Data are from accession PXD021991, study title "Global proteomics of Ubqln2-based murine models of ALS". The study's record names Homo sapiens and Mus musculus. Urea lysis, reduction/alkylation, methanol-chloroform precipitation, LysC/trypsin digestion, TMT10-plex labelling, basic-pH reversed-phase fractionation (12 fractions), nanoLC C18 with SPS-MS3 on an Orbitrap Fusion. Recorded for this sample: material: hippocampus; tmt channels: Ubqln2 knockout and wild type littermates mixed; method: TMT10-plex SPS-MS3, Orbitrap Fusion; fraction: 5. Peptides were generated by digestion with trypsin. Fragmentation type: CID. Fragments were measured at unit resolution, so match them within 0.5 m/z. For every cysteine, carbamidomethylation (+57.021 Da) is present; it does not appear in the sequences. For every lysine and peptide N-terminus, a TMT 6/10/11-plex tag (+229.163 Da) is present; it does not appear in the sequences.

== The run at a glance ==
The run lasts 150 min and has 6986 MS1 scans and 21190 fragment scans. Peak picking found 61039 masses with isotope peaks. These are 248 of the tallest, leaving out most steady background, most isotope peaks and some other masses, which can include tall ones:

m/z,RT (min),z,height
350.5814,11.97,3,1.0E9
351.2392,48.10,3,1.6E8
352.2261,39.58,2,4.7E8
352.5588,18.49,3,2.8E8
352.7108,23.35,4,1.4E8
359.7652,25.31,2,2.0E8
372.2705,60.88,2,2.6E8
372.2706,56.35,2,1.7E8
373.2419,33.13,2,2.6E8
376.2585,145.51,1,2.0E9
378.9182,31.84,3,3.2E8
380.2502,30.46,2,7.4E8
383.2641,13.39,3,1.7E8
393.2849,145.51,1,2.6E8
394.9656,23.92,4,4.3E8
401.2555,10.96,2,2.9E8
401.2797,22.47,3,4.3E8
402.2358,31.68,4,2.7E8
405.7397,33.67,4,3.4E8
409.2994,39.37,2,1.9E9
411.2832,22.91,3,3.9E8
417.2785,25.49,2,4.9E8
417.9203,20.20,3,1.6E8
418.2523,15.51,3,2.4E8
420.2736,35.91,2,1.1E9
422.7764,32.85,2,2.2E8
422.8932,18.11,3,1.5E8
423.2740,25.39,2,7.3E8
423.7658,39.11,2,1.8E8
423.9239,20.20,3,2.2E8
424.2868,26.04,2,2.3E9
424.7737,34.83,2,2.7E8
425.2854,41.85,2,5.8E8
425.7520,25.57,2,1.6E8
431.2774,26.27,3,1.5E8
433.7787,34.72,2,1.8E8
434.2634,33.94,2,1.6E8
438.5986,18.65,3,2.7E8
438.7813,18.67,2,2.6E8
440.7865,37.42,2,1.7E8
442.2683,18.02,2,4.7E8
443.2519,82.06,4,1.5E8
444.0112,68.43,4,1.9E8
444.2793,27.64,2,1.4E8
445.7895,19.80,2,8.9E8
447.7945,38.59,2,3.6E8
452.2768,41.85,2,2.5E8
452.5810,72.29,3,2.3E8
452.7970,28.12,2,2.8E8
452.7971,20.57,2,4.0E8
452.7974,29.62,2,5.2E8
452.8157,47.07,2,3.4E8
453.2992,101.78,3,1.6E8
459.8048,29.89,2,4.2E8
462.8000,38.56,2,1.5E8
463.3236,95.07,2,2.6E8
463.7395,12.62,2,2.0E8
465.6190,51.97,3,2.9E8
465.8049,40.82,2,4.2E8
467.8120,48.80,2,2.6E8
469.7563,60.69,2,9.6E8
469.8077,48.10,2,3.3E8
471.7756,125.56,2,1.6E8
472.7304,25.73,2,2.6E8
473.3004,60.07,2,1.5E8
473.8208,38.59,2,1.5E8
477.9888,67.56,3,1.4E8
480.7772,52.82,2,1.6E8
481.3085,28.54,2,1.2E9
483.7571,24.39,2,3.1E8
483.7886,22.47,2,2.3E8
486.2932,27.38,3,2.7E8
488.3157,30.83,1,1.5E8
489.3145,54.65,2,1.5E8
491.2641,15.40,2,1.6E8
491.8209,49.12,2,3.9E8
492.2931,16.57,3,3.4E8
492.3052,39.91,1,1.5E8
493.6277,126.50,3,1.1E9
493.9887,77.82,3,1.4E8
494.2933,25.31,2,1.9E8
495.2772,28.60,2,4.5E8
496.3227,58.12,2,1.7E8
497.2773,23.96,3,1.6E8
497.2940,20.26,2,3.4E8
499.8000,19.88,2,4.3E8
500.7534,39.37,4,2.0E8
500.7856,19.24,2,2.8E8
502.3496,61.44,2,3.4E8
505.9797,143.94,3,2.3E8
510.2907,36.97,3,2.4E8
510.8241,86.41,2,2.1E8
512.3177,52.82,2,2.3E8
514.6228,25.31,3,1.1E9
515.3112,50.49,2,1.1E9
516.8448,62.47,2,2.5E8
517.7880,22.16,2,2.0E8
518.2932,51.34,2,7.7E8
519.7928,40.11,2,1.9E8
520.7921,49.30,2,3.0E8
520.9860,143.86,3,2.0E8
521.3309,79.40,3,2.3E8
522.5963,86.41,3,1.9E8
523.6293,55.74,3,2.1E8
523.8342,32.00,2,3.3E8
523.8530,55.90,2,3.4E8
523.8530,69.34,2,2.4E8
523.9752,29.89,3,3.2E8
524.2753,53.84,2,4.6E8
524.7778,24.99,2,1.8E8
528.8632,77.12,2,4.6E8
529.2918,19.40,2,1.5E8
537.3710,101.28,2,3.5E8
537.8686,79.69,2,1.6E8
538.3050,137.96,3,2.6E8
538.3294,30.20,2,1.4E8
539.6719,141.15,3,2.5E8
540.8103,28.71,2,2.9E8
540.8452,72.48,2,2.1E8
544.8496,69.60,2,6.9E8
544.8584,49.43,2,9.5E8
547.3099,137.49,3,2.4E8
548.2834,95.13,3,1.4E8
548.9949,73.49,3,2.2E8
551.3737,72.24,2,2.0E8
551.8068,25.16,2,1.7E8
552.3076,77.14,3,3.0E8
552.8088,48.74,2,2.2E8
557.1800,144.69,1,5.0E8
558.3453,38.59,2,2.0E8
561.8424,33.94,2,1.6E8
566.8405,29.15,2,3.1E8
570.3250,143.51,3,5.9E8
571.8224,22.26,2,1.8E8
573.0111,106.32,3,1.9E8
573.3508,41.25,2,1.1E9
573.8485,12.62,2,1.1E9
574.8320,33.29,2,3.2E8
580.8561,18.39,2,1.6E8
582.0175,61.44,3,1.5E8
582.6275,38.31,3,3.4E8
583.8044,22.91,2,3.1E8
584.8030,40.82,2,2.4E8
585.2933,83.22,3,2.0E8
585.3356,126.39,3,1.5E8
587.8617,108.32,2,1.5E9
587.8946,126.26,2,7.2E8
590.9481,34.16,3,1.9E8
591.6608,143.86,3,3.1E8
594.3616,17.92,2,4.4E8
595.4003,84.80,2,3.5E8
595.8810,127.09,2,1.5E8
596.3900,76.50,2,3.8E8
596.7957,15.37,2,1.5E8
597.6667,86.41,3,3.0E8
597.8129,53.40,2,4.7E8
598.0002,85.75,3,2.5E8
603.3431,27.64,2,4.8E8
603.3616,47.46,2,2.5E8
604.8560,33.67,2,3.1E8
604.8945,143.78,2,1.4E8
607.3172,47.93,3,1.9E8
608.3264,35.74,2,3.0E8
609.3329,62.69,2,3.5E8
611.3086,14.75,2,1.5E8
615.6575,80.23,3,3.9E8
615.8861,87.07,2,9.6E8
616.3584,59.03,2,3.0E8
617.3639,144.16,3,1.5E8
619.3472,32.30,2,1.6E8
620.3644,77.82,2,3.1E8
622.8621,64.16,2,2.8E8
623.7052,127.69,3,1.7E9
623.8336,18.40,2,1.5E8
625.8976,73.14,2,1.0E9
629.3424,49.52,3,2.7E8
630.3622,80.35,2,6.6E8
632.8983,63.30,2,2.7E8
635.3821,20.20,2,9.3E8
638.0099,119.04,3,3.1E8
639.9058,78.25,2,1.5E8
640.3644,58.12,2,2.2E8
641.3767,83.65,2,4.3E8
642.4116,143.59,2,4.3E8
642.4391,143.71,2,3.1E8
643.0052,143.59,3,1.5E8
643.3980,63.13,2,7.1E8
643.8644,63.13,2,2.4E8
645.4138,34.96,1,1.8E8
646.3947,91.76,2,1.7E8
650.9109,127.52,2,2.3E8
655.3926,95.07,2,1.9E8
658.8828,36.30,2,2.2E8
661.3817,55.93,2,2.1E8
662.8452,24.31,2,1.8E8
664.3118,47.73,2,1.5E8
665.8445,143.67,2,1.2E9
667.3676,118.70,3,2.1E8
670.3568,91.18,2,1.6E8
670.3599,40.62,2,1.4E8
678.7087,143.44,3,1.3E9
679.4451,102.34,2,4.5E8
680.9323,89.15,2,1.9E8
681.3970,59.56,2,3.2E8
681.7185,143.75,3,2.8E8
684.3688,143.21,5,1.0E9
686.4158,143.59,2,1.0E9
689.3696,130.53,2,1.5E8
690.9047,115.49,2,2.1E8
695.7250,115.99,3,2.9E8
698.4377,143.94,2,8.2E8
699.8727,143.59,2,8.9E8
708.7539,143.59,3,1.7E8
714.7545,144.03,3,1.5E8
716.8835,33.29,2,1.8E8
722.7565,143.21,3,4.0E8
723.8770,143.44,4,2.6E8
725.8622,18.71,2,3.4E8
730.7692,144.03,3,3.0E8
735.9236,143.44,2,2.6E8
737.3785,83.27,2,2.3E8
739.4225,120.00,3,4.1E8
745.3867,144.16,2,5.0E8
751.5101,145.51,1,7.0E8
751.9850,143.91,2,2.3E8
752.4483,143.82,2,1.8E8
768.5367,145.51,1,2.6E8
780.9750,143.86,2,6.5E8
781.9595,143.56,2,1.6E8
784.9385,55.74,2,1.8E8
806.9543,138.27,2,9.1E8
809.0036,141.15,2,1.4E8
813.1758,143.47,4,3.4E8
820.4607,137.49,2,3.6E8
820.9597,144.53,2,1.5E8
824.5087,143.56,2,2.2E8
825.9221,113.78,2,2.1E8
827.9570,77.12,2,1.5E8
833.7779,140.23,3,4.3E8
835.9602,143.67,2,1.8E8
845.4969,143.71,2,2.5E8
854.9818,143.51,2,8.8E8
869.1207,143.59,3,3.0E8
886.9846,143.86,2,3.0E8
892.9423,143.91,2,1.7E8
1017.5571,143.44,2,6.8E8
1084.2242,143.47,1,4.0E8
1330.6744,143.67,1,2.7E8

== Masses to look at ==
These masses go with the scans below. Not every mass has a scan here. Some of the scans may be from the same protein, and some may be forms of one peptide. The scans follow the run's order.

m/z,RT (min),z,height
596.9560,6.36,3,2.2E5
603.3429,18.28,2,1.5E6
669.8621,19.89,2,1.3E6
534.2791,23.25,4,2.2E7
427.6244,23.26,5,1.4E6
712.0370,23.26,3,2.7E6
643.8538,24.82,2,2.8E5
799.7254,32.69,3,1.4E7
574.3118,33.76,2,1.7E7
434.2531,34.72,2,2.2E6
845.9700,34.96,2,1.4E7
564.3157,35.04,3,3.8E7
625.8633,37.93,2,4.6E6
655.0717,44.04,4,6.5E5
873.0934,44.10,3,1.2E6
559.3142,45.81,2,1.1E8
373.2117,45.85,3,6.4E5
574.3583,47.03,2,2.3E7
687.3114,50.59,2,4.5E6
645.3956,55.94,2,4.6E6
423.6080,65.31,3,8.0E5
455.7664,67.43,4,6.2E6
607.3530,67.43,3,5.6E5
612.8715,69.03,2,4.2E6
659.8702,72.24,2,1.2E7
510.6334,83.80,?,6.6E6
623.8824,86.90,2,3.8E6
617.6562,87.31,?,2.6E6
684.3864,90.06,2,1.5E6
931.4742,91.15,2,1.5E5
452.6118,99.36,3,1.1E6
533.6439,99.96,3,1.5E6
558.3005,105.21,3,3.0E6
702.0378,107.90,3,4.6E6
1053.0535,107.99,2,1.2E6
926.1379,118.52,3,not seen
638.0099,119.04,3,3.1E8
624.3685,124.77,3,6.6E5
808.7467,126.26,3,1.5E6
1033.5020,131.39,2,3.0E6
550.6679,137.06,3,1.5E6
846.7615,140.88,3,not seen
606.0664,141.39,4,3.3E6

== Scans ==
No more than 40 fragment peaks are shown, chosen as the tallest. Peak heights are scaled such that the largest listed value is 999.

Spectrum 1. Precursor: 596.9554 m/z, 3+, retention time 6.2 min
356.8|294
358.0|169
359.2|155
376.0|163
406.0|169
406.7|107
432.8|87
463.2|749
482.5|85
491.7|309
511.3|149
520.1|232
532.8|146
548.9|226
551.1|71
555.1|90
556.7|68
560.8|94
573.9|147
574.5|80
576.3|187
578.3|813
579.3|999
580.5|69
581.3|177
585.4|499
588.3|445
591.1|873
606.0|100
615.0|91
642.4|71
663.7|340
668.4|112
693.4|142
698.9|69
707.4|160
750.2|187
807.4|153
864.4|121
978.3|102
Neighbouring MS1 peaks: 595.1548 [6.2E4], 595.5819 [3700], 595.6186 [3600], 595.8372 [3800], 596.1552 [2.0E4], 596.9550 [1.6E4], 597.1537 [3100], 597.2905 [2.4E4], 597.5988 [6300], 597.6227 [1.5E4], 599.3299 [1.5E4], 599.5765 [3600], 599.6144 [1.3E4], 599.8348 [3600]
Ions assigned: 591.1 (parent-18^3); 578.3 (y3); 463.2 (y2 or b8^2); 663.7 (b13^2); 491.7 (b9^2 or y14^3); 548.9 (b11^2); 750.2 (y5); 376.0 (y1 or y5^2); 707.4 (b14^2); 807.4 (y6); 511.3 (b3); 693.4 (y4); 864.4 (y7); 668.4 (y13^2 or a6); 978.3 (y8); 432.8 (y7^2)
Sequences that fit:
1. SHGGAGDNGGGDDSK - 99%

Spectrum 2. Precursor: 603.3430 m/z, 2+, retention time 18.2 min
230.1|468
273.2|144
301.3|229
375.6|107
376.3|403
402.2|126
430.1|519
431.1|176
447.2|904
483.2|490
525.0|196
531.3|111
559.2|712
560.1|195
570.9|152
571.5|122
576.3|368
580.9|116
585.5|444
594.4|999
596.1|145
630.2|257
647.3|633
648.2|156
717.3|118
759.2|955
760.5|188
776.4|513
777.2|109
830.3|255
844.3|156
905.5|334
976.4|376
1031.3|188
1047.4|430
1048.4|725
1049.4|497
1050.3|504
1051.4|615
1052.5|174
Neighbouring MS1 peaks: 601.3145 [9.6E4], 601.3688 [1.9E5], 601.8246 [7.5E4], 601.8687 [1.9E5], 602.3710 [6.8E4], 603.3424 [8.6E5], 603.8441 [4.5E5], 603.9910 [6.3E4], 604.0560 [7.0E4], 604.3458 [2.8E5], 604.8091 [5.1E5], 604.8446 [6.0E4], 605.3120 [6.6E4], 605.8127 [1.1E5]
Ions assigned: 594.4 (parent-18^2); 759.2 (b5); 447.2 (y2); 559.2 (b3); 647.3 (y4); 430.1 (b2); 776.4 (y5); 376.3 (y1); 576.3 (y3); 905.5 (y6); 630.2 (b4); 830.3 (b6); 301.3 (b1); 560.1 (b3 M+1); 431.1 (b2 M+1); 648.2 (y4 M+1); 273.2 (a1); 402.2 (a2); 531.3 (a3); 777.2 (y5 M+1)
Sequences that fit:
1. AEEAEAK - 99%

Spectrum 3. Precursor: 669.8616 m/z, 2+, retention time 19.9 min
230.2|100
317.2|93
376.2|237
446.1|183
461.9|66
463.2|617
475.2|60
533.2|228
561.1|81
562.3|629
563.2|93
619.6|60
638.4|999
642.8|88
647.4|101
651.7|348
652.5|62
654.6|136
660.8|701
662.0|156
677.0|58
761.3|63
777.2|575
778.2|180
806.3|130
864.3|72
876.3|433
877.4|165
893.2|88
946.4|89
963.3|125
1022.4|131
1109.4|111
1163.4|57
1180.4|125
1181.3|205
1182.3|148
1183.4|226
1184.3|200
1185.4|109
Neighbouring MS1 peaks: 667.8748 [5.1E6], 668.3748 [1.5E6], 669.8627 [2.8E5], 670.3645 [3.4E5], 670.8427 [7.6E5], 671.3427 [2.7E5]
Ions assigned: 660.8 (parent-18^2); 562.3 (y3); 777.2 (b5); 376.2 (y1); 533.2 (b3); 446.1 (b2); 778.2 (b5 M+1); 1022.4 (y7); 806.3 (y5); 963.3 (b7); 563.2 (y3 M+1); 317.2 (b1); 864.3 (b6); 475.2 (y2)
Sequences that fit:
1. SESEDSVK - 95%
2. STDEVDSK - 5%
More than one peptide fits the precursor and some of the fragments.

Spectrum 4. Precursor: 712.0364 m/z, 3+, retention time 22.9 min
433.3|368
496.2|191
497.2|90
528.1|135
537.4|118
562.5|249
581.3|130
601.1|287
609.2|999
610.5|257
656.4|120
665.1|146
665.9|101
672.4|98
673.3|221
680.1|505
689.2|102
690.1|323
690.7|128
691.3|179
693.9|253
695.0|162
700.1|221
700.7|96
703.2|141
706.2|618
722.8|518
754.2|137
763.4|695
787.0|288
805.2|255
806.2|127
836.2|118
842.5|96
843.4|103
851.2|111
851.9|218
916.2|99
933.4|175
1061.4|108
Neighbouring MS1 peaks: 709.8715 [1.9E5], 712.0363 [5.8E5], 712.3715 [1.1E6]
Ions assigned: 609.2 (b3); 763.4 (y11^2); 722.8 (b10^2); 433.3 (y2); 690.1 (y4); 787.0 (b11^2); 601.1 (b8^2); 805.2 (y5); 673.3 (y4-17); 496.2 (b2); 933.4 (y6); 665.1 (b9^2); 806.2 (y5 M+1); 656.4 (b9-18^2); 537.4 (b7^2); 851.2 (b12^2); 1061.4 (y7); 843.4 (b5); 672.4 (y4-18); 842.5 (b12-18^2)
Sequences that fit:
1. EHIPHTEQQDQEGK - 99%

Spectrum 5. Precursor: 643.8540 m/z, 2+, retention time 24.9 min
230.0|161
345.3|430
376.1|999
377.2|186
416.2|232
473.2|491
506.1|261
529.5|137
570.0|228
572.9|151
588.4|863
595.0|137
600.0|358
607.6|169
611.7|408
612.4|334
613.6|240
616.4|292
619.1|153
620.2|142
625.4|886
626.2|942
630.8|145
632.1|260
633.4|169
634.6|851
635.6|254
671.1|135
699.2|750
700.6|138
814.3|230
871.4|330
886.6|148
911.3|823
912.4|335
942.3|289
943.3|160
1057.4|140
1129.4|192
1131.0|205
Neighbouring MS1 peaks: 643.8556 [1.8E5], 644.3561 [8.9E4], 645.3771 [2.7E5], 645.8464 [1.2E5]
Ions assigned: 376.1 (y1); 588.4 (y3); 634.6 (parent-18^2); 911.3 (b7); 699.2 (b5); 473.2 (b3); 345.3 (b1); 912.4 (b7 M+1); 871.4 (y6); 942.3 (y7); 416.2 (b2); 814.3 (y5); 377.2 (y1 M+1); 943.3 (y7 M+1)
Sequences that fit:
1. DAGPEPDK - 99%

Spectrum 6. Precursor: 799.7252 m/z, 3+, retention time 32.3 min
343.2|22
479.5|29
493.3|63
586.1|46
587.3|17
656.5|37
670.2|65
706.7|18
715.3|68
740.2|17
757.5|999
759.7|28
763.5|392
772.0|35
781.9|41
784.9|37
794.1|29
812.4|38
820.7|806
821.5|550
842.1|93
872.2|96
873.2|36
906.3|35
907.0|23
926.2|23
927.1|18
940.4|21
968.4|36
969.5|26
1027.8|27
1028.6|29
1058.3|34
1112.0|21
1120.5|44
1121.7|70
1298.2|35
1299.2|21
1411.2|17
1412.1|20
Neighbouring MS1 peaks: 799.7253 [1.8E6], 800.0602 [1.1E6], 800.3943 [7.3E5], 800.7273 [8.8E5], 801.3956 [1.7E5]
Ions assigned: 757.5 (y8); 820.7 (b14^2); 763.5 (b13^2); 872.2 (y9); 842.1 (y17^2); 715.3 (b5); 670.2 (b11^2); 493.3 (b8^2); 586.1 (b4); 784.9 (y15^2); 873.2 (y9 M+1); 968.4 (b8-17); 906.3 (y18^2); 1058.3 (y11); 1027.8 (y21^2); 969.5 (b8-17 M+1); 343.2 (b1); 940.4 (b17^2); 1112.0 (b21^2)
Sequences that fit:
1. IGGEEGGRPQEADDPAAGSQAR - 99%

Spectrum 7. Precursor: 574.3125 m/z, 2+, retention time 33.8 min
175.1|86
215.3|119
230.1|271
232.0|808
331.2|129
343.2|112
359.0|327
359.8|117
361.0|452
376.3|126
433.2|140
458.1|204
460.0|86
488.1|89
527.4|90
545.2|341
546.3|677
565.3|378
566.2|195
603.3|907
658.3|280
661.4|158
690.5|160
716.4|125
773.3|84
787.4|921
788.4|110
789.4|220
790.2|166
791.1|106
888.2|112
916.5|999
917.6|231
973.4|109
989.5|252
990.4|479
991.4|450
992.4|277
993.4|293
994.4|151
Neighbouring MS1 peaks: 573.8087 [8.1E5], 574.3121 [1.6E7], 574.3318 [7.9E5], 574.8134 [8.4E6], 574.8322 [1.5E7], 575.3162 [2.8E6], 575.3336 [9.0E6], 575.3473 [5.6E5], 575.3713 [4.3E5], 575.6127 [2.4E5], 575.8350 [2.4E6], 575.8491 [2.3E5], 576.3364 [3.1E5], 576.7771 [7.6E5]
Ions assigned: 916.5 (b6); 787.4 (b5); 603.3 (y5); 232.0 (y2); 361.0 (y3); 565.3 (parent-18^2); 545.2 (b3); 359.0 (b1); 658.3 (b4); 917.6 (b6 M+1); 789.4 (y7); 458.1 (b2); 690.5 (y6); 331.2 (a1); 343.2 (y3-18); 788.4 (b5 M+1); 973.4 (b7); 527.4 (b3-18); 175.1 (y1)
Sequences that fit:
1. EVSLEEGR - 99%

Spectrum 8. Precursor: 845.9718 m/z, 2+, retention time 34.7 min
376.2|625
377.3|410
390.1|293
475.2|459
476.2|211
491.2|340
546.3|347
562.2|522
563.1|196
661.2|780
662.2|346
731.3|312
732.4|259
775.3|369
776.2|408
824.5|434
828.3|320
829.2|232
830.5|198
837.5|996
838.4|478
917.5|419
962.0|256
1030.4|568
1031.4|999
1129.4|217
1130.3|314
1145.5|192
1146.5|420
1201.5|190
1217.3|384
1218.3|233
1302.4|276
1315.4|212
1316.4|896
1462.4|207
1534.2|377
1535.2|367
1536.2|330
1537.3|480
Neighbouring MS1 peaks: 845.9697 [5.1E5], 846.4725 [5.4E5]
Ions assigned: 661.2 (b4); 376.2 (y1); 1030.4 (y8); 562.2 (b3); 475.2 (y2); 775.3 (b5); 546.3 (y3); 662.2 (b4 M+1); 491.2 (b2); 731.3 (y5); 390.1 (b1); 1129.4 (y9); 1315.4 (b11); 563.1 (b3 M+1); 1145.5 (b9)
Sequences that fit:
1. CTAVNGQGQAVK - 99%

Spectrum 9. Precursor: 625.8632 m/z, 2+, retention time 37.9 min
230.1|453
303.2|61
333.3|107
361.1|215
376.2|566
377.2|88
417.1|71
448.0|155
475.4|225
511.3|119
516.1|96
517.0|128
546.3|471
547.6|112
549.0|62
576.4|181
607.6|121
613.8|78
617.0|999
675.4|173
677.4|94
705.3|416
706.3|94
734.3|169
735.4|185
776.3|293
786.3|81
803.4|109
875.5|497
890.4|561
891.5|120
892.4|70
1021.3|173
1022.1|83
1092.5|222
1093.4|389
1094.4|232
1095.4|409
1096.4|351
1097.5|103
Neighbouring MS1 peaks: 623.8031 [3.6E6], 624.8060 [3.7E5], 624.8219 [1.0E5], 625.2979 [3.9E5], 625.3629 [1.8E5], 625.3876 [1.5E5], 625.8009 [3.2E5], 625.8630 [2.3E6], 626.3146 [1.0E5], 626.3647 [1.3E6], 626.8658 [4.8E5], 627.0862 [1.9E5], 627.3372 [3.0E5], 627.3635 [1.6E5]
Ions assigned: 617.0 (parent-18^2); 376.2 (y1); 890.4 (y6); 875.5 (b6); 546.3 (y3); 705.3 (b4); 776.3 (b5); 475.4 (y2); 361.1 (b1); 576.4 (b3); 675.4 (y4); 891.5 (y6 M+1); 803.4 (y5); 333.3 (a1); 706.3 (b4 M+1); 377.2 (y1 M+1); 786.3 (y5-17)
Sequences that fit:
1. MSQEAVK - 99%

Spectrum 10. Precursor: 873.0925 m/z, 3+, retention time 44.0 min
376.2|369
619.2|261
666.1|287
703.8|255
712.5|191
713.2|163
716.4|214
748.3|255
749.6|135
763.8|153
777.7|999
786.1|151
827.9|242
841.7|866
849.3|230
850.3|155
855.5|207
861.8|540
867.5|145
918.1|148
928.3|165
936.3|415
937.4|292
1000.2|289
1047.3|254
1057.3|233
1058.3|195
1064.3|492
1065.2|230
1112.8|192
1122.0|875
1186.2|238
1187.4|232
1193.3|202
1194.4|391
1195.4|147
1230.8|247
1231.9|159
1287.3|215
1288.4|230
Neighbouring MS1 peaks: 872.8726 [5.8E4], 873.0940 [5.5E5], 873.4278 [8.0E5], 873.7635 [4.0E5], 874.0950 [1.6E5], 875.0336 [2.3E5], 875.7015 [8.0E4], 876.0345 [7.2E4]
Ions assigned: 777.7 (b12^2); 1122.0 (b18^2); 841.7 (b13^2); 1064.3 (y7); 936.3 (y6); 376.2 (y1); 937.4 (y6 M+1); 1000.2 (b16^2); 666.1 (y9^2); 619.2 (y3); 703.8 (b11-18^2); 748.3 (y4); 1047.3 (y7-17); 1186.2 (b9); 1057.3 (b8); 849.3 (y5); 1065.2 (y7 M+1); 1287.3 (b10); 716.4 (y10^2); 1193.3 (y8); 1058.3 (b8 M+1); 928.3 (b7); 713.2 (b11^2); 850.3 (y5 M+1)
Sequences that fit:
1. PSALNSEEETHEQSTEQDK - 99%

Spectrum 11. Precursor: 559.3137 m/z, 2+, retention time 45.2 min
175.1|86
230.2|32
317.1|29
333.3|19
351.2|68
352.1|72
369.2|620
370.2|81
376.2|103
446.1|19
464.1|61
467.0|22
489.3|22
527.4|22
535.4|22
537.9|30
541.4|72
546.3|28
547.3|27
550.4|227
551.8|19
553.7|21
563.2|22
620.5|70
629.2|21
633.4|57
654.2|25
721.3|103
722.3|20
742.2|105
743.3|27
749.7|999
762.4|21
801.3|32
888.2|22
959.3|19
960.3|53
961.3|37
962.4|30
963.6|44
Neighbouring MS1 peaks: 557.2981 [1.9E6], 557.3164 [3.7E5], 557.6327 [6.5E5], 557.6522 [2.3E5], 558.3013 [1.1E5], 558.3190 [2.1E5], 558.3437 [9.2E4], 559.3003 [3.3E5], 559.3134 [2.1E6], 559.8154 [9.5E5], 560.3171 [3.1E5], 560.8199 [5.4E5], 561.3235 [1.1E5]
Ions assigned: 369.2 (y3); 550.4 (parent-18^2); 721.3 (a5); 175.1 (y1); 370.2 (y3 M+1); 352.1 (y3-17); 620.5 (b4); 351.2 (y3-18); 464.1 (b2); 801.3 (y7); 317.1 (b1); 654.2 (y6); 563.2 (b3); 535.4 (a3); 446.1 (b2-18)
Sequences that fit:
1. SFVGEPPR - 99%

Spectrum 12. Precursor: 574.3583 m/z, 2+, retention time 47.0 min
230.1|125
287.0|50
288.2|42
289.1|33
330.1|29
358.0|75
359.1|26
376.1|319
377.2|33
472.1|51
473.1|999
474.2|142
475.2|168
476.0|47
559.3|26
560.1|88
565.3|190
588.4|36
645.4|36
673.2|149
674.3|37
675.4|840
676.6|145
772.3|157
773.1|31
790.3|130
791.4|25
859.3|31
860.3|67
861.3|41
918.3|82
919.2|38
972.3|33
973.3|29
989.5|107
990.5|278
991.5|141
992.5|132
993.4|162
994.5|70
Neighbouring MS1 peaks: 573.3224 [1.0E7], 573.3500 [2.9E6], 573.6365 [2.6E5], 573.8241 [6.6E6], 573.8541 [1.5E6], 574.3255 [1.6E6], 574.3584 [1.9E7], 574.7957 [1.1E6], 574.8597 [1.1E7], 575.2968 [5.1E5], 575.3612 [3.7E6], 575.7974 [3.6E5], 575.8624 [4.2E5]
Ions assigned: 473.1 (b3); 675.4 (y4); 376.1 (y1); 565.3 (parent-18^2); 475.2 (y2); 772.3 (b6); 673.2 (b5); 474.2 (b3 M+1); 790.3 (y5); 560.1 (b4); 287.0 (b1); 476.0 (y2 M+1); 674.3 (b5 M+1); 588.4 (y3); 377.2 (y1 M+1); 773.1 (b6 M+1); 330.1 (a2); 791.4 (y5 M+1)
Sequences that fit:
1. GADSIVK - 99%

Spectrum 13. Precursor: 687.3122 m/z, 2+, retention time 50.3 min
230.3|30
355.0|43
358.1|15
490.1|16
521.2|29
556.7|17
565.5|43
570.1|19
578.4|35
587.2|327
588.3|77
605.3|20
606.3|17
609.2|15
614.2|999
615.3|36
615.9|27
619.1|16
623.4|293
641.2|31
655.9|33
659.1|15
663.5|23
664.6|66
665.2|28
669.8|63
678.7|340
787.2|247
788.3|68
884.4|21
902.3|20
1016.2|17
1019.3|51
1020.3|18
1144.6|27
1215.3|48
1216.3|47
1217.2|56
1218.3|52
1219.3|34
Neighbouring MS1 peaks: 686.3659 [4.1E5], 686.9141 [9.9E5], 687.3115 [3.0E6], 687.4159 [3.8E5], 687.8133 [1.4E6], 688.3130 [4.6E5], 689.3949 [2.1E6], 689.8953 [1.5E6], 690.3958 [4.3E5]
Ions assigned: none made
Sequences that fit: unidentified

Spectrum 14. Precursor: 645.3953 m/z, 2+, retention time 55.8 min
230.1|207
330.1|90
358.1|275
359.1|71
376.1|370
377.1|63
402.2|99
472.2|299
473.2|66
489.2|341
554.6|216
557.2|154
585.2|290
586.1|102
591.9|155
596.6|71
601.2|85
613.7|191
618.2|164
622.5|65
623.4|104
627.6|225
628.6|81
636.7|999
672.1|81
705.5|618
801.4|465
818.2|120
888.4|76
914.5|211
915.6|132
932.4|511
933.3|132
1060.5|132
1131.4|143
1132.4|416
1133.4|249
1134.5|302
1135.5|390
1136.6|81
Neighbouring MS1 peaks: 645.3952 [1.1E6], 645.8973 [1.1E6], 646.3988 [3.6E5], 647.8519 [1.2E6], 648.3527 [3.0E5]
Ions assigned: 636.7 (parent-18^2); 705.5 (y4); 932.4 (y6); 801.4 (b5); 376.1 (y1); 489.2 (y2); 472.2 (b2); 585.2 (b3); 358.1 (b1); 914.5 (b6 or y6-18); 618.2 (y3); 557.2 (a3); 933.3 (y6 M+1); 586.1 (b3 M+1); 330.1 (a1); 601.2 (y3-17); 672.1 (b4); 473.2 (b2 M+1); 377.1 (y1 M+1)
Sequences that fit:
1. QNISEIK - 75%
2. QNISELK - 25%
I/L variants: identical fragment masses.

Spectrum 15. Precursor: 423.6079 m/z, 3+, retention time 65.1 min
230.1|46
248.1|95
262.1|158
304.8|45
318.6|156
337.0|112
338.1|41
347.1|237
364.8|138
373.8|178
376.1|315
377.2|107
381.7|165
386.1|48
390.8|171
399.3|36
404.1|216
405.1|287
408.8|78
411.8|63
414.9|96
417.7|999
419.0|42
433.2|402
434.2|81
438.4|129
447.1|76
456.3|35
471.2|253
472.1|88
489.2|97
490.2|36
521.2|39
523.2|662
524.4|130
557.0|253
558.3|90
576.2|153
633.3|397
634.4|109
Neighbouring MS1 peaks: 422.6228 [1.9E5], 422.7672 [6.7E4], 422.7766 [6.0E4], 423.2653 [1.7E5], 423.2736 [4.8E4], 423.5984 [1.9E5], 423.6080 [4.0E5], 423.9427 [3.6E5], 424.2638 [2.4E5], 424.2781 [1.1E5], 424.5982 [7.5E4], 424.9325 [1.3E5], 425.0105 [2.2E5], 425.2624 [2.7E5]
Ions assigned: 417.7 (parent-18^3); 523.2 (b3); 433.2 (y6-18^2); 633.3 (y4); 376.1 (y1); 471.2 (y7^2 or y2-18); 347.1 (b5^2); 373.8 (y5^2); 390.8 (b6^2); 381.7 (b6-18^2); 262.1 (b3^2); 318.6 (b4^2); 576.2 (y3); 438.4 (b7-18^2); 634.4 (y4 M+1); 377.2 (y1 M+1); 489.2 (y2); 447.1 (b7^2); 386.1 (b2); 490.2 (y2 M+1)
Sequences that fit:
1. VGHIGSLK - 99%

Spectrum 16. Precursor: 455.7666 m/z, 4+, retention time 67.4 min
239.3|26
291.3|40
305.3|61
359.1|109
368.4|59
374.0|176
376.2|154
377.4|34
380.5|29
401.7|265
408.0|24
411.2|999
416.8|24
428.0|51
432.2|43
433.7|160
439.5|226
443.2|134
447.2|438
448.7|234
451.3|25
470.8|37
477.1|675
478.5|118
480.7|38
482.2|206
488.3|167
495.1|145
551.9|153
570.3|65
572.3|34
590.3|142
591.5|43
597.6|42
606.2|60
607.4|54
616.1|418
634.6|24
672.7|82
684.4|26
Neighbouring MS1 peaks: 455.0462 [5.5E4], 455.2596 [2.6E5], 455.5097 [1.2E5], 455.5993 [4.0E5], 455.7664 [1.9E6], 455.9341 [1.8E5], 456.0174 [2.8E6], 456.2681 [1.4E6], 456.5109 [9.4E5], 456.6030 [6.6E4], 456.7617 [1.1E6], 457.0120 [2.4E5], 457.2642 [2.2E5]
Ions assigned: 411.2 (b8^3); 477.1 (y2); 616.1 (b8^2); 448.7 (b9^3); 376.2 (y1); 551.9 (b7^2); 495.1 (b6^2); 590.3 (y3); 359.1 (b1); 672.7 (b9^2); 572.3 (y3-18); 377.4 (y1 M+1); 416.8 (y5^2)
Sequences that fit:
1. ELHLEHNQLTK - 99%

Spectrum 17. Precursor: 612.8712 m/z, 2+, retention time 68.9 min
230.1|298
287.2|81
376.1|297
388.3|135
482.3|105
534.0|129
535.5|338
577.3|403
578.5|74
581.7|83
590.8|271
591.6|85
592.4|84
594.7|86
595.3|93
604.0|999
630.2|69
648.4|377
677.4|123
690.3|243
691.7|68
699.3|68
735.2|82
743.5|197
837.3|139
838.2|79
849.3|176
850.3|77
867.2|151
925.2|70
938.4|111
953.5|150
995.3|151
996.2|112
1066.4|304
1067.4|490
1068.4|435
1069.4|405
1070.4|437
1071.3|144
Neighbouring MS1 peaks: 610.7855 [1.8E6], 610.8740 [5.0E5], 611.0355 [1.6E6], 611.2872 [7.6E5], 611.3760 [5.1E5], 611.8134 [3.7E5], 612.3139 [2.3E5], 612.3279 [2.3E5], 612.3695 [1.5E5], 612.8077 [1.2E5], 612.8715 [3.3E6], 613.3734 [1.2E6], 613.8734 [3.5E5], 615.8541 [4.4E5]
Ions assigned: 604.0 (parent-18^2); 577.3 (y3); 648.4 (b4); 535.5 (b3); 376.1 (y1); 690.3 (y4); 849.3 (b6); 837.3 (y5); 388.3 (b2); 938.4 (y6); 735.2 (b5); 287.2 (b1); 838.2 (y5 M+1); 850.3 (b6 M+1); 630.2 (b4-18)
Sequences that fit:
1. GTFLSNK - 98%

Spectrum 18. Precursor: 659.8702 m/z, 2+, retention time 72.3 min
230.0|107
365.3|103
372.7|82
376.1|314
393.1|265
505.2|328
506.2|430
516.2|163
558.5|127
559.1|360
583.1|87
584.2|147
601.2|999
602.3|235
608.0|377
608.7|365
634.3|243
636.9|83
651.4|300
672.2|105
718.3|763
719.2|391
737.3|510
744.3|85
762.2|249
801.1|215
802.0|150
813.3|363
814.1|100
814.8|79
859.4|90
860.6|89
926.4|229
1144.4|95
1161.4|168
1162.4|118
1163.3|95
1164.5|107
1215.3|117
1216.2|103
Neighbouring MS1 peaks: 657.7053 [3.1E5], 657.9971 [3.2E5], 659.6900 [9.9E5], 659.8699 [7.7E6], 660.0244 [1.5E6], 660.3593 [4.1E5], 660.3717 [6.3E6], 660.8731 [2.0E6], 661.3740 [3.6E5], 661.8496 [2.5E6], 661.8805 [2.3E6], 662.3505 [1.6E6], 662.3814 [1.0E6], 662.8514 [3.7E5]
Ions assigned: 601.2 (y5); 718.3 (b4); 506.2 (b2); 719.2 (b4 M+1); 813.3 (y7); 393.1 (b1); 602.3 (y5 M+1); 926.4 (y8); 584.2 (y5-17); 365.3 (a1); 814.1 (y7 M+1); 1144.4 (b8)
Sequences that fit:
1. YLPDQNALR - 95%

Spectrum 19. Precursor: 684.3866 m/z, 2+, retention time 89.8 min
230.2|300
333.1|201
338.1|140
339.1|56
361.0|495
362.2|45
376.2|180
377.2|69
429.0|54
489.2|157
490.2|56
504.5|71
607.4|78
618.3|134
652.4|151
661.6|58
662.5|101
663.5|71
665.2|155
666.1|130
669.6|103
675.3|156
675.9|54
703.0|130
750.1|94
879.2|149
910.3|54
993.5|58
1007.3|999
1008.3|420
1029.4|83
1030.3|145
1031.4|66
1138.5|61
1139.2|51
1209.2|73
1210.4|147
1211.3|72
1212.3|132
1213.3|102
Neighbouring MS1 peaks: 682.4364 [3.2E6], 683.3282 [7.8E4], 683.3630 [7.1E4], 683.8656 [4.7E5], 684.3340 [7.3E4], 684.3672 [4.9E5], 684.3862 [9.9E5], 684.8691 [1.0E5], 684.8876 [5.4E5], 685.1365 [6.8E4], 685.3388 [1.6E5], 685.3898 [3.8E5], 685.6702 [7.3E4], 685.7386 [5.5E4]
Ions assigned: 1007.3 (y6); 361.0 (b1); 1008.3 (y6 M+1); 333.1 (a1); 376.2 (y1); 489.2 (y2); 675.3 (parent-18^2); 879.2 (b5); 618.3 (y3); 750.1 (b4); 490.2 (y2 M+1); 910.3 (y5); 362.2 (b1 M+1)
Sequences that fit:
1. MPYEEIK - 95%

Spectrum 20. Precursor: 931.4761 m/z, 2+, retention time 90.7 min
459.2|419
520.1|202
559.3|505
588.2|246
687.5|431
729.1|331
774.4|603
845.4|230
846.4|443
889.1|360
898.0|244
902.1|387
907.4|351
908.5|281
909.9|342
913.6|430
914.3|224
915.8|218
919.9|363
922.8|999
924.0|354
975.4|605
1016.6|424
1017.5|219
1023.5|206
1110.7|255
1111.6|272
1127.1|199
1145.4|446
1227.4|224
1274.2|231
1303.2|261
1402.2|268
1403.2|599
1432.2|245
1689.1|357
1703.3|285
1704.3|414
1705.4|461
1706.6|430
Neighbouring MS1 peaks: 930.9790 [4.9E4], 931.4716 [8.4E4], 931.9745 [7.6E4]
Ions assigned: 922.8 (parent-18^2); 975.4 (y8); 774.4 (b5); 559.3 (b3); 846.4 (y7); 687.5 (b4); 1016.6 (b7); 459.2 (y4); 588.2 (y5); 1017.5 (b7 M+1)
Sequences that fit:
1. SIEQSIEQ[Deamidated]EEGLNR - 90%

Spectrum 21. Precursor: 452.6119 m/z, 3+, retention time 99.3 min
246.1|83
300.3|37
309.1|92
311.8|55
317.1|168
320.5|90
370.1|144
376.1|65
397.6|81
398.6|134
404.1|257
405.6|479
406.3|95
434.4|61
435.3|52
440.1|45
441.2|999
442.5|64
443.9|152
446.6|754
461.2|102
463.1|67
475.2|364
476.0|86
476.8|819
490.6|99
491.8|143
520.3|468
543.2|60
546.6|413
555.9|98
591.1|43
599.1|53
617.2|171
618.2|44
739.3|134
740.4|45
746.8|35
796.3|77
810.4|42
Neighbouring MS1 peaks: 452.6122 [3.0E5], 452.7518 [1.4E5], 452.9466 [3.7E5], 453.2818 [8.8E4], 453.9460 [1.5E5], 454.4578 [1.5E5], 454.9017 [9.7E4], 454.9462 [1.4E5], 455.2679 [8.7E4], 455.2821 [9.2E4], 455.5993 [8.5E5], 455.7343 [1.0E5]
Ions assigned: 441.2 (b7^2); 476.8 (b8^2); 446.6 (parent-18^3); 405.6 (b6^2); 520.3 (b9^2); 475.2 (y5); 404.1 (y4); 617.2 (y7); 317.1 (y3); 739.3 (b5); 398.6 (y9-17^2 or y9-18^2); 555.9 (b10^2); 309.1 (y7^2); 476.0 (y5 M+1); 246.1 (y2); 796.3 (y9-17); 543.2 (b3); 740.4 (b5 M+1); 618.2 (y7 M+1); 810.4 (b6)
Sequences that fit:
1. LLSPVAAASAAR - 99%

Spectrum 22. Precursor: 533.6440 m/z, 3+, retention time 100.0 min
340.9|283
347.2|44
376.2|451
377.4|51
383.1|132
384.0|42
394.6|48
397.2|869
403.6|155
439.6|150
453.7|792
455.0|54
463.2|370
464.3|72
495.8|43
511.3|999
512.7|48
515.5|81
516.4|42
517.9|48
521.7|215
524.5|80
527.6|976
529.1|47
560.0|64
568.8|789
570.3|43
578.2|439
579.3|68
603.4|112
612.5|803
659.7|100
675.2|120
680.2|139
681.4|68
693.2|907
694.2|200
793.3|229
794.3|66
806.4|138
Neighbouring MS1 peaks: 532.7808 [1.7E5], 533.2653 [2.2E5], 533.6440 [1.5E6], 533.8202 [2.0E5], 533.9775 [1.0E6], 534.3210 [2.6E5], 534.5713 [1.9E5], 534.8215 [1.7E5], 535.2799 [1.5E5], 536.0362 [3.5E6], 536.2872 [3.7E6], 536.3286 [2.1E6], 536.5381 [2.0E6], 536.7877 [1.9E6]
Ions assigned: 511.3 (b7^2); 527.6 (parent-18^3); 693.2 (y4); 397.2 (b5^2); 612.5 (b9^2); 453.7 (b6^2); 568.8 (b8^2); 376.2 (y1); 578.2 (y3); 463.2 (y2); 340.9 (b4^2); 793.3 (b5); 694.2 (y4 M+1); 403.6 (y5^2); 680.2 (b4); 806.4 (y5); 675.2 (y4-18); 603.4 (b9-18^2); 464.3 (y2 M+1); 579.3 (y3 M+1); 681.4 (b4 M+1); 794.3 (b5 M+1); 394.6 (y5-18^2); 347.2 (y4^2); 495.8 (y7^2)
Sequences that fit:
1. HLEALLDDSK - 99%

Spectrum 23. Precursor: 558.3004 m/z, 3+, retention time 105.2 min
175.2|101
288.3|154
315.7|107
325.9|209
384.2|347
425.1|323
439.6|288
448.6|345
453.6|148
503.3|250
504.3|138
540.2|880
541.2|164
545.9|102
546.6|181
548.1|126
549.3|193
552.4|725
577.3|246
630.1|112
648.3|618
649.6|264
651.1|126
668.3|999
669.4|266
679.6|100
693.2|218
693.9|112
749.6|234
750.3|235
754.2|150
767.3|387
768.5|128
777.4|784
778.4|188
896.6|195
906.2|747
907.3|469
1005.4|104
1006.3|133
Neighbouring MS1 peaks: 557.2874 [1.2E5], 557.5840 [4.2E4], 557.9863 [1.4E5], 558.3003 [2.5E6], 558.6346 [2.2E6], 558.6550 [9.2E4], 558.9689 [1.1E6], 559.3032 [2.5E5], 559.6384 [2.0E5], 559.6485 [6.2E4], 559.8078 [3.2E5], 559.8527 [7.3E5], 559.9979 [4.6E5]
Ions assigned: 668.3 (y5); 540.2 (y4); 777.4 (b5); 552.4 (parent-18^3); 648.3 (b4); 767.3 (y6); 384.2 (y6^2); 448.6 (y7^2); 425.1 (y3); 439.6 (y7-18^2); 669.4 (y5 M+1); 503.3 (b7^2); 577.3 (b3); 750.3 (b11^2 or y6-17); 693.2 (b10^2); 549.3 (a3); 778.4 (b5 M+1); 541.2 (y4 M+1); 453.6 (b6^2); 768.5 (y6 M+1); 1005.4 (b7)
Sequences that fit:
1. FLSAEEVQDHLR - 99%

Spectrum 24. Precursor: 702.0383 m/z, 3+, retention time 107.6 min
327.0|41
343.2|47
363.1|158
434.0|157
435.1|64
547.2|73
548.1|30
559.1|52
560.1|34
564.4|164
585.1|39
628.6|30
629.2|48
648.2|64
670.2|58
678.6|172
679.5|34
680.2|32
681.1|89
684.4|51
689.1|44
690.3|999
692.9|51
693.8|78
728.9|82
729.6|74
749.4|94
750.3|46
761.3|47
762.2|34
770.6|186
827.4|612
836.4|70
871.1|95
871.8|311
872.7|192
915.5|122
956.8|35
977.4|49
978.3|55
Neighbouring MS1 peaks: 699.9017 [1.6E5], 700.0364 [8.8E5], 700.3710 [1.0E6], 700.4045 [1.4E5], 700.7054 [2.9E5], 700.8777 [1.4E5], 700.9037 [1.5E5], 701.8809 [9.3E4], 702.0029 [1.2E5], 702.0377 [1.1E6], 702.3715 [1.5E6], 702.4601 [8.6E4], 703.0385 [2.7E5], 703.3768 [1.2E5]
Ions assigned: 827.4 (b13-18^2 or b13-17^2); 871.8 (b14^2); 770.6 (b12-18^2); 678.6 (b10^2); 564.4 (b8^2); 363.1 (y3); 434.0 (y4); 749.4 (y7); 728.9 (b11^2); 547.2 (y5); 435.1 (y4 M+1); 648.2 (y6); 559.1 (b3); 977.4 (y9); 750.3 (y7 M+1); 548.1 (y5 M+1)
Sequences that fit:
1. SELPEDQVEVTTLASTR - 90%

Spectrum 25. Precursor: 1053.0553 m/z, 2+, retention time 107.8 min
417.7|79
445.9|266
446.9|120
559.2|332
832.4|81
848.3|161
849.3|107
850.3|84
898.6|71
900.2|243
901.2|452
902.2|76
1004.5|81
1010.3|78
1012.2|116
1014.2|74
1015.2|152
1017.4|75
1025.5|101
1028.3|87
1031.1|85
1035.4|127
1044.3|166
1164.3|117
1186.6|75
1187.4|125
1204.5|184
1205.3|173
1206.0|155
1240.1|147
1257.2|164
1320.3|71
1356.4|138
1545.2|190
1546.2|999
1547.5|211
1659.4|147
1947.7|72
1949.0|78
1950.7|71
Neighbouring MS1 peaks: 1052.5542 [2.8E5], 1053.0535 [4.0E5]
Ions assigned: 559.2 (b3); 445.9 (b2); 900.2 (b6); 1204.5 (y11); 1205.3 (y11 M+1); 848.3 (y8); 1187.4 (y11-17); 849.3 (y8 M+1); 1028.3 (b7); 1010.3 (b7-18); 1186.6 (y11-18)
Sequences that fit:
1. SELPEDQVEVTTLASTR isolated at M+1 - 65%

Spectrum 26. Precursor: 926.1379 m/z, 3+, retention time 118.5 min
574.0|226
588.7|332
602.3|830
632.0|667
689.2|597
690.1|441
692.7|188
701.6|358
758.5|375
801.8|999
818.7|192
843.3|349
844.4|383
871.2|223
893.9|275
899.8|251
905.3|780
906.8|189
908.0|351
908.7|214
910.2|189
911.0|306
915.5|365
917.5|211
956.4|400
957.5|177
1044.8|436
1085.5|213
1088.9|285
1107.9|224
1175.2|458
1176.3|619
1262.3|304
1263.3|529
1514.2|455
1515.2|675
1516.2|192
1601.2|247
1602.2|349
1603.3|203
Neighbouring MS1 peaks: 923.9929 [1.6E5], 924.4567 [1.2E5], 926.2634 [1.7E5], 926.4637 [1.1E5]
Ions assigned: 801.8 (b14^2); 602.3 (y3); 905.3 (b16-18^2); 689.2 (y4); 1044.8 (b18^2); 956.4 (b8); 701.6 (b12^2); 843.3 (b7); 911.0 (y14^2); 1262.3 (y9); 1107.9 (y18-18^2); 1085.5 (b9); 692.7 (b12-18^2 or b12-17^2); 957.5 (b8 M+1)
Sequences that fit:
1. AAGDTVVIENSDISPEMESPEK - 90%

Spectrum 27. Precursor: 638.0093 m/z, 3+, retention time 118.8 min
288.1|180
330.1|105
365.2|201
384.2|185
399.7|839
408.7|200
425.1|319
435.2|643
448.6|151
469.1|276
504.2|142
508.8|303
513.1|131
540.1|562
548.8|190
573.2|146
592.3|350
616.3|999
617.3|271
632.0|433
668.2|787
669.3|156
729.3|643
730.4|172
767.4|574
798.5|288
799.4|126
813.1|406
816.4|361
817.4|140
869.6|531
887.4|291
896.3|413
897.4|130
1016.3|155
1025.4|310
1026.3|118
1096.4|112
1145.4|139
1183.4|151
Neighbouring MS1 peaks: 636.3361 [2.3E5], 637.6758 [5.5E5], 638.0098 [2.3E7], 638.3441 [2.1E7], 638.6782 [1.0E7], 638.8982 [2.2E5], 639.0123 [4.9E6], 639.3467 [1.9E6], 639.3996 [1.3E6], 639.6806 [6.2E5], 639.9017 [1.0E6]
Compared with scan 23, the neutral mass is about 239.13 Da heavier. The peaks in common include that scan's y3, y4, y5, y6, y6^2 and y7^2. Shifted by that mass, divided by the ion's charge: that scan's b3 to 816.4 (b6 here), b4 to 887.4 (b7 here), b6^2 to 573.2 (b9^2 here), b10^2 to 813.1 (b13^2 here).
Ions assigned: 616.3 (b4); 668.2 (y5); 435.2 (b7-18^2); 729.3 (b5); 767.4 (y6); 540.1 (y4); 869.6 (b14^2); 632.0 (parent-18^3); 896.3 (y7); 813.1 (b13^2); 816.4 (b6); 592.3 (y10^2); 425.1 (y3); 1025.4 (y8); 508.8 (b8^2); 887.4 (b7); 469.1 (b3); 617.3 (b4 M+1); 365.2 (b5^2); 408.7 (b6^2); 548.8 (y9^2); 384.2 (y6^2); 288.1 (y2); 730.4 (b5 M+1); 669.3 (y5 M+1); 448.6 (y7^2); 1183.4 (y10); 573.2 (b9^2); 504.2 (y8-18^2); 817.4 (b6 M+1); 1145.4 (b9); 513.1 (y8^2); 897.4 (y7 M+1); 1026.3 (y8 M+1); 1096.4 (y9)
Sequences that fit:
1. APAFLSAEEVQDHLR - 99%

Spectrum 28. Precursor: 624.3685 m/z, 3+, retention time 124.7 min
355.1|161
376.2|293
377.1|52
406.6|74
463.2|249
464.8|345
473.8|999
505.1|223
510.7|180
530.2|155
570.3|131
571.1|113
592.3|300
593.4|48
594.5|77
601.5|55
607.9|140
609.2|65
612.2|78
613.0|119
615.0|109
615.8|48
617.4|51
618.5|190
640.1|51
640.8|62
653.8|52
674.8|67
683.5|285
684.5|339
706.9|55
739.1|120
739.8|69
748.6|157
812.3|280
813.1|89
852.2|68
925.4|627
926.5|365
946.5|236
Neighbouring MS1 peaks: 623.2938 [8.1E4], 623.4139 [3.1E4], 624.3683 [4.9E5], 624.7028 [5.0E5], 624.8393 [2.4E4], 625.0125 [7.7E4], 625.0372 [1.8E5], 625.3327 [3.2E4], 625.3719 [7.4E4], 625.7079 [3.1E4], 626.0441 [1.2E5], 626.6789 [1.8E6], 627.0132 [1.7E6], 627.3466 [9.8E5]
Ions assigned: 473.8 (y6^2); 925.4 (b6); 926.5 (b6 M+1); 464.8 (y6-18^2); 592.3 (y3); 376.2 (y1); 683.5 (b4); 812.3 (b5); 463.2 (b6^2); 946.5 (y6); 505.1 (y2); 618.5 (parent-18^3); 748.6 (b11^2 or y11-18^2); 530.2 (y7^2); 570.3 (b3); 813.1 (b5 M+1); 674.8 (b10-18^2); 377.1 (y1 M+1); 593.4 (y3 M+1)
Sequences that fit:
1. QVILELPEQSEK - 99%

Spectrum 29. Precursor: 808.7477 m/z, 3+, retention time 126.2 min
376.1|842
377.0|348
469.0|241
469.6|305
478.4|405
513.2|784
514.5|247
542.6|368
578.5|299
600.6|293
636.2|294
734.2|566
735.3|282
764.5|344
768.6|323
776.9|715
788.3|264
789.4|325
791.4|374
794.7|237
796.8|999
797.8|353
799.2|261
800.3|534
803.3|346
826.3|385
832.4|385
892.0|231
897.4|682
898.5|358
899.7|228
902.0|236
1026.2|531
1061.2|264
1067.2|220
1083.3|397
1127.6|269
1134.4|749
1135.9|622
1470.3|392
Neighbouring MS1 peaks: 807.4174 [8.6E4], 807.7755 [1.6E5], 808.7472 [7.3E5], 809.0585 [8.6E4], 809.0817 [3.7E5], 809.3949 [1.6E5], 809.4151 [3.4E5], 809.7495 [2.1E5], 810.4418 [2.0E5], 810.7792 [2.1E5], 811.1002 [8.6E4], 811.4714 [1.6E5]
Ions assigned: 376.1 (y1); 513.2 (y2); 897.4 (b5); 734.2 (b4); 800.3 (b11^2); 478.4 (y6^2); 1083.3 (b6); 826.3 (y5); 898.5 (b5 M+1); 764.5 (y11^2); 636.2 (y9^2); 600.6 (y8^2); 892.0 (b13^2)
Sequences that fit:
1. YELVYWAAEDEGQQHK - 99%

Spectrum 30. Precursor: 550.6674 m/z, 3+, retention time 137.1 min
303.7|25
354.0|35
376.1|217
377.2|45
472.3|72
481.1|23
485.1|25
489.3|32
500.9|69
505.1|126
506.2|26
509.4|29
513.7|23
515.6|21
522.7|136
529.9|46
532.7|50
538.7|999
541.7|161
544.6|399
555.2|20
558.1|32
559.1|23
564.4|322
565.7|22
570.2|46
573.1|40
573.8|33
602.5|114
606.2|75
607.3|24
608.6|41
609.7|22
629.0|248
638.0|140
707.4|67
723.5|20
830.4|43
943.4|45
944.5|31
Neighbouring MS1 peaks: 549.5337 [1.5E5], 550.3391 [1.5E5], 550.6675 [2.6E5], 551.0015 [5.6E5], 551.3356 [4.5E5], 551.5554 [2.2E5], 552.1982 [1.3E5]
Ions assigned: 544.6 (parent-18^3); 564.4 (b8-18^2); 629.0 (b9-18^2); 376.1 (y1); 638.0 (b9^2); 522.7 (b7^2); 505.1 (y2); 606.2 (y3); 472.3 (b6^2); 707.4 (y4); 570.2 (b3); 377.2 (y1 M+1); 943.4 (b6); 830.4 (b5); 944.5 (b6 M+1); 506.2 (y2 M+1); 303.7 (y3^2); 607.3 (y3 M+1); 513.7 (b7-18^2)
Sequences that fit:
1. VQIPYLTTEK - 99%

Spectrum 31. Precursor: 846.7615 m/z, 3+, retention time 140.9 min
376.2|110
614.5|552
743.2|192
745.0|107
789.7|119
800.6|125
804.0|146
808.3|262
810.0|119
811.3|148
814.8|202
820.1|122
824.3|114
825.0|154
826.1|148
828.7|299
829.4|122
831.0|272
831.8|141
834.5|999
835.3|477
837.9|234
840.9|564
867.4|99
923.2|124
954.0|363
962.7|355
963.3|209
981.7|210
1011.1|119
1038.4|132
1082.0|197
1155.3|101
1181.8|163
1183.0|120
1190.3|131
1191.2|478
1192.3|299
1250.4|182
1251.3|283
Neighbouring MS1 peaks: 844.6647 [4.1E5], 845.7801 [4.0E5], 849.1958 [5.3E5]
Ions assigned: none made
Sequences that fit: no peptide assigned

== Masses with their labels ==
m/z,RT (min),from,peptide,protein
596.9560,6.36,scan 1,SHGGAGDNGGGDDSK,Sparcl1
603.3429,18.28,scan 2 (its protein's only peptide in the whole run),AEEAEAK,Ubap1 (rests on one peptide)
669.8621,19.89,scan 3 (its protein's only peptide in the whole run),SESEDSVK,Scn3a (rests on one peptide)
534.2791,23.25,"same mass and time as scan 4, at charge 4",EHIPHTEQQDQEGK,Sparcl1
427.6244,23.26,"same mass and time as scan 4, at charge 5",EHIPHTEQQDQEGK,Sparcl1
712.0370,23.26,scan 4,EHIPHTEQQDQEGK,Sparcl1
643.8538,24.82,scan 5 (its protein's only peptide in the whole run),DAGPEPDK,Dgkz (rests on one peptide)
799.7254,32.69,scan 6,IGGEEGGRPQEADDPAAGSQAR,Smpd3
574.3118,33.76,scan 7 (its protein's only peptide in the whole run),EVSLEEGR,Rem2 (rests on one peptide)
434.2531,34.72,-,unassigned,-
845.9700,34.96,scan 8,CTAVNGQGQAVK,Icam5
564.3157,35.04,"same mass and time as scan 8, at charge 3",CTAVNGQGQAVK,Icam5
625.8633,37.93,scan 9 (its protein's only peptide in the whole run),MSQEAVK,Ccdc91 (rests on one peptide)
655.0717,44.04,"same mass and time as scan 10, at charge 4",PSALNSEEETHEQSTEQDK,Sparcl1
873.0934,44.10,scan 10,PSALNSEEETHEQSTEQDK,Sparcl1
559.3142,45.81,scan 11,SFVGEPPR,Icam5
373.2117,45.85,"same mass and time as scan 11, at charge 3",SFVGEPPR,Icam5
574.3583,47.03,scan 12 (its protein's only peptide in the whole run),GADSIVK,Grm3 (rests on one peptide)
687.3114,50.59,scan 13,unassigned,-
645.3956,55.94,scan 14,QNISEIK (I or L uncertain),Vps13a (or a close relative)
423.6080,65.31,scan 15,VGHIGSLK,Vps13a
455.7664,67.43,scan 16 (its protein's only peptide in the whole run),ELHLEHNQLTK,Lrrtm2 (rests on one peptide)
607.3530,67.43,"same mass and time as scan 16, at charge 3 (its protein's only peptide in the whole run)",ELHLEHNQLTK,Lrrtm2 (rests on one peptide)
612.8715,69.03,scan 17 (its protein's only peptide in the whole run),GTFLSNK,Ipcef1 (rests on one peptide)
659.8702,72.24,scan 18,YLPDQNALR,Diaph2
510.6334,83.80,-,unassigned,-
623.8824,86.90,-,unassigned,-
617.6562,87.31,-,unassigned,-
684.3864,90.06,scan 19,MPYEEIK,Diaph2
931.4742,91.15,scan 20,SIEQSIEQ[Deamidated]EEGLNR,Stx1a
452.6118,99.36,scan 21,LLSPVAAASAAR,Dagla
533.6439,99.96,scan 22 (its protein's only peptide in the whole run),HLEALLDDSK,Otub1 (rests on one peptide)
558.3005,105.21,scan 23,FLSAEEVQDHLR,Crym
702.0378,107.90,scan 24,SELPEDQVEVTTLASTR,Dagla
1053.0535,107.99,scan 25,SELPEDQVEVTTLASTR isolated at M+1 (uncertain),"Dagla, if the peptide is right"
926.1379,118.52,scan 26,AAGDTVVIENSDISPEMESPEK,Ktn1
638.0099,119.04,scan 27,APAFLSAEEVQDHLR,Crym
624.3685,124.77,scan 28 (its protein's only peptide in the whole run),QVILELPEQSEK,Def8 (rests on one peptide)
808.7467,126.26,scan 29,YELVYWAAEDEGQQHK,Ptprf
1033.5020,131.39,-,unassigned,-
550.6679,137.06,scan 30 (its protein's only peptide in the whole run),VQIPYLTTEK,Reps2 (rests on one peptide)
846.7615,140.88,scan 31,unassigned,-
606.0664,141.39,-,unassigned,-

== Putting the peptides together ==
- Scans 1, 4 and 10: 3 peptides of SPARC-like protein 1 (Sparcl1, P70663). These scans cover residues 65-83, 285-298 and 328-342 of its 650 residues.
- Scans 8 and 11: 2 peptides of Intercellular adhesion molecule 5 (Icam5, Q60625). These scans cover residues 168-175 and 470-481 of its 917 residues.
- Scans 14 and 15: 2 peptides of Intermembrane lipid transfer protein VPS13A (Vps13a, Q5H8C4). These scans cover residues 59-66 and 1066-1072 of its 3166 residues. 1 of the peptides could also come from a close relative.
- Scans 18 and 19: 2 peptides of Protein diaphanous homolog 2 (Diaph2, O70566). These scans cover residues 723-729 and 751-759 of its 1098 residues.
- Scans 21 and 24: 2 peptides of Diacylglycerol lipase-alpha (Dagla, Q6WQJ1). These scans cover residues 566-582 and 742-753 of its 1044 residues. Scan 25 may belong here too.
- Scans 23 and 27: 2 peptides of Ketimine reductase mu-crystallin (Crym, O54983). These scans cover residues 4-18 of its 313 residues.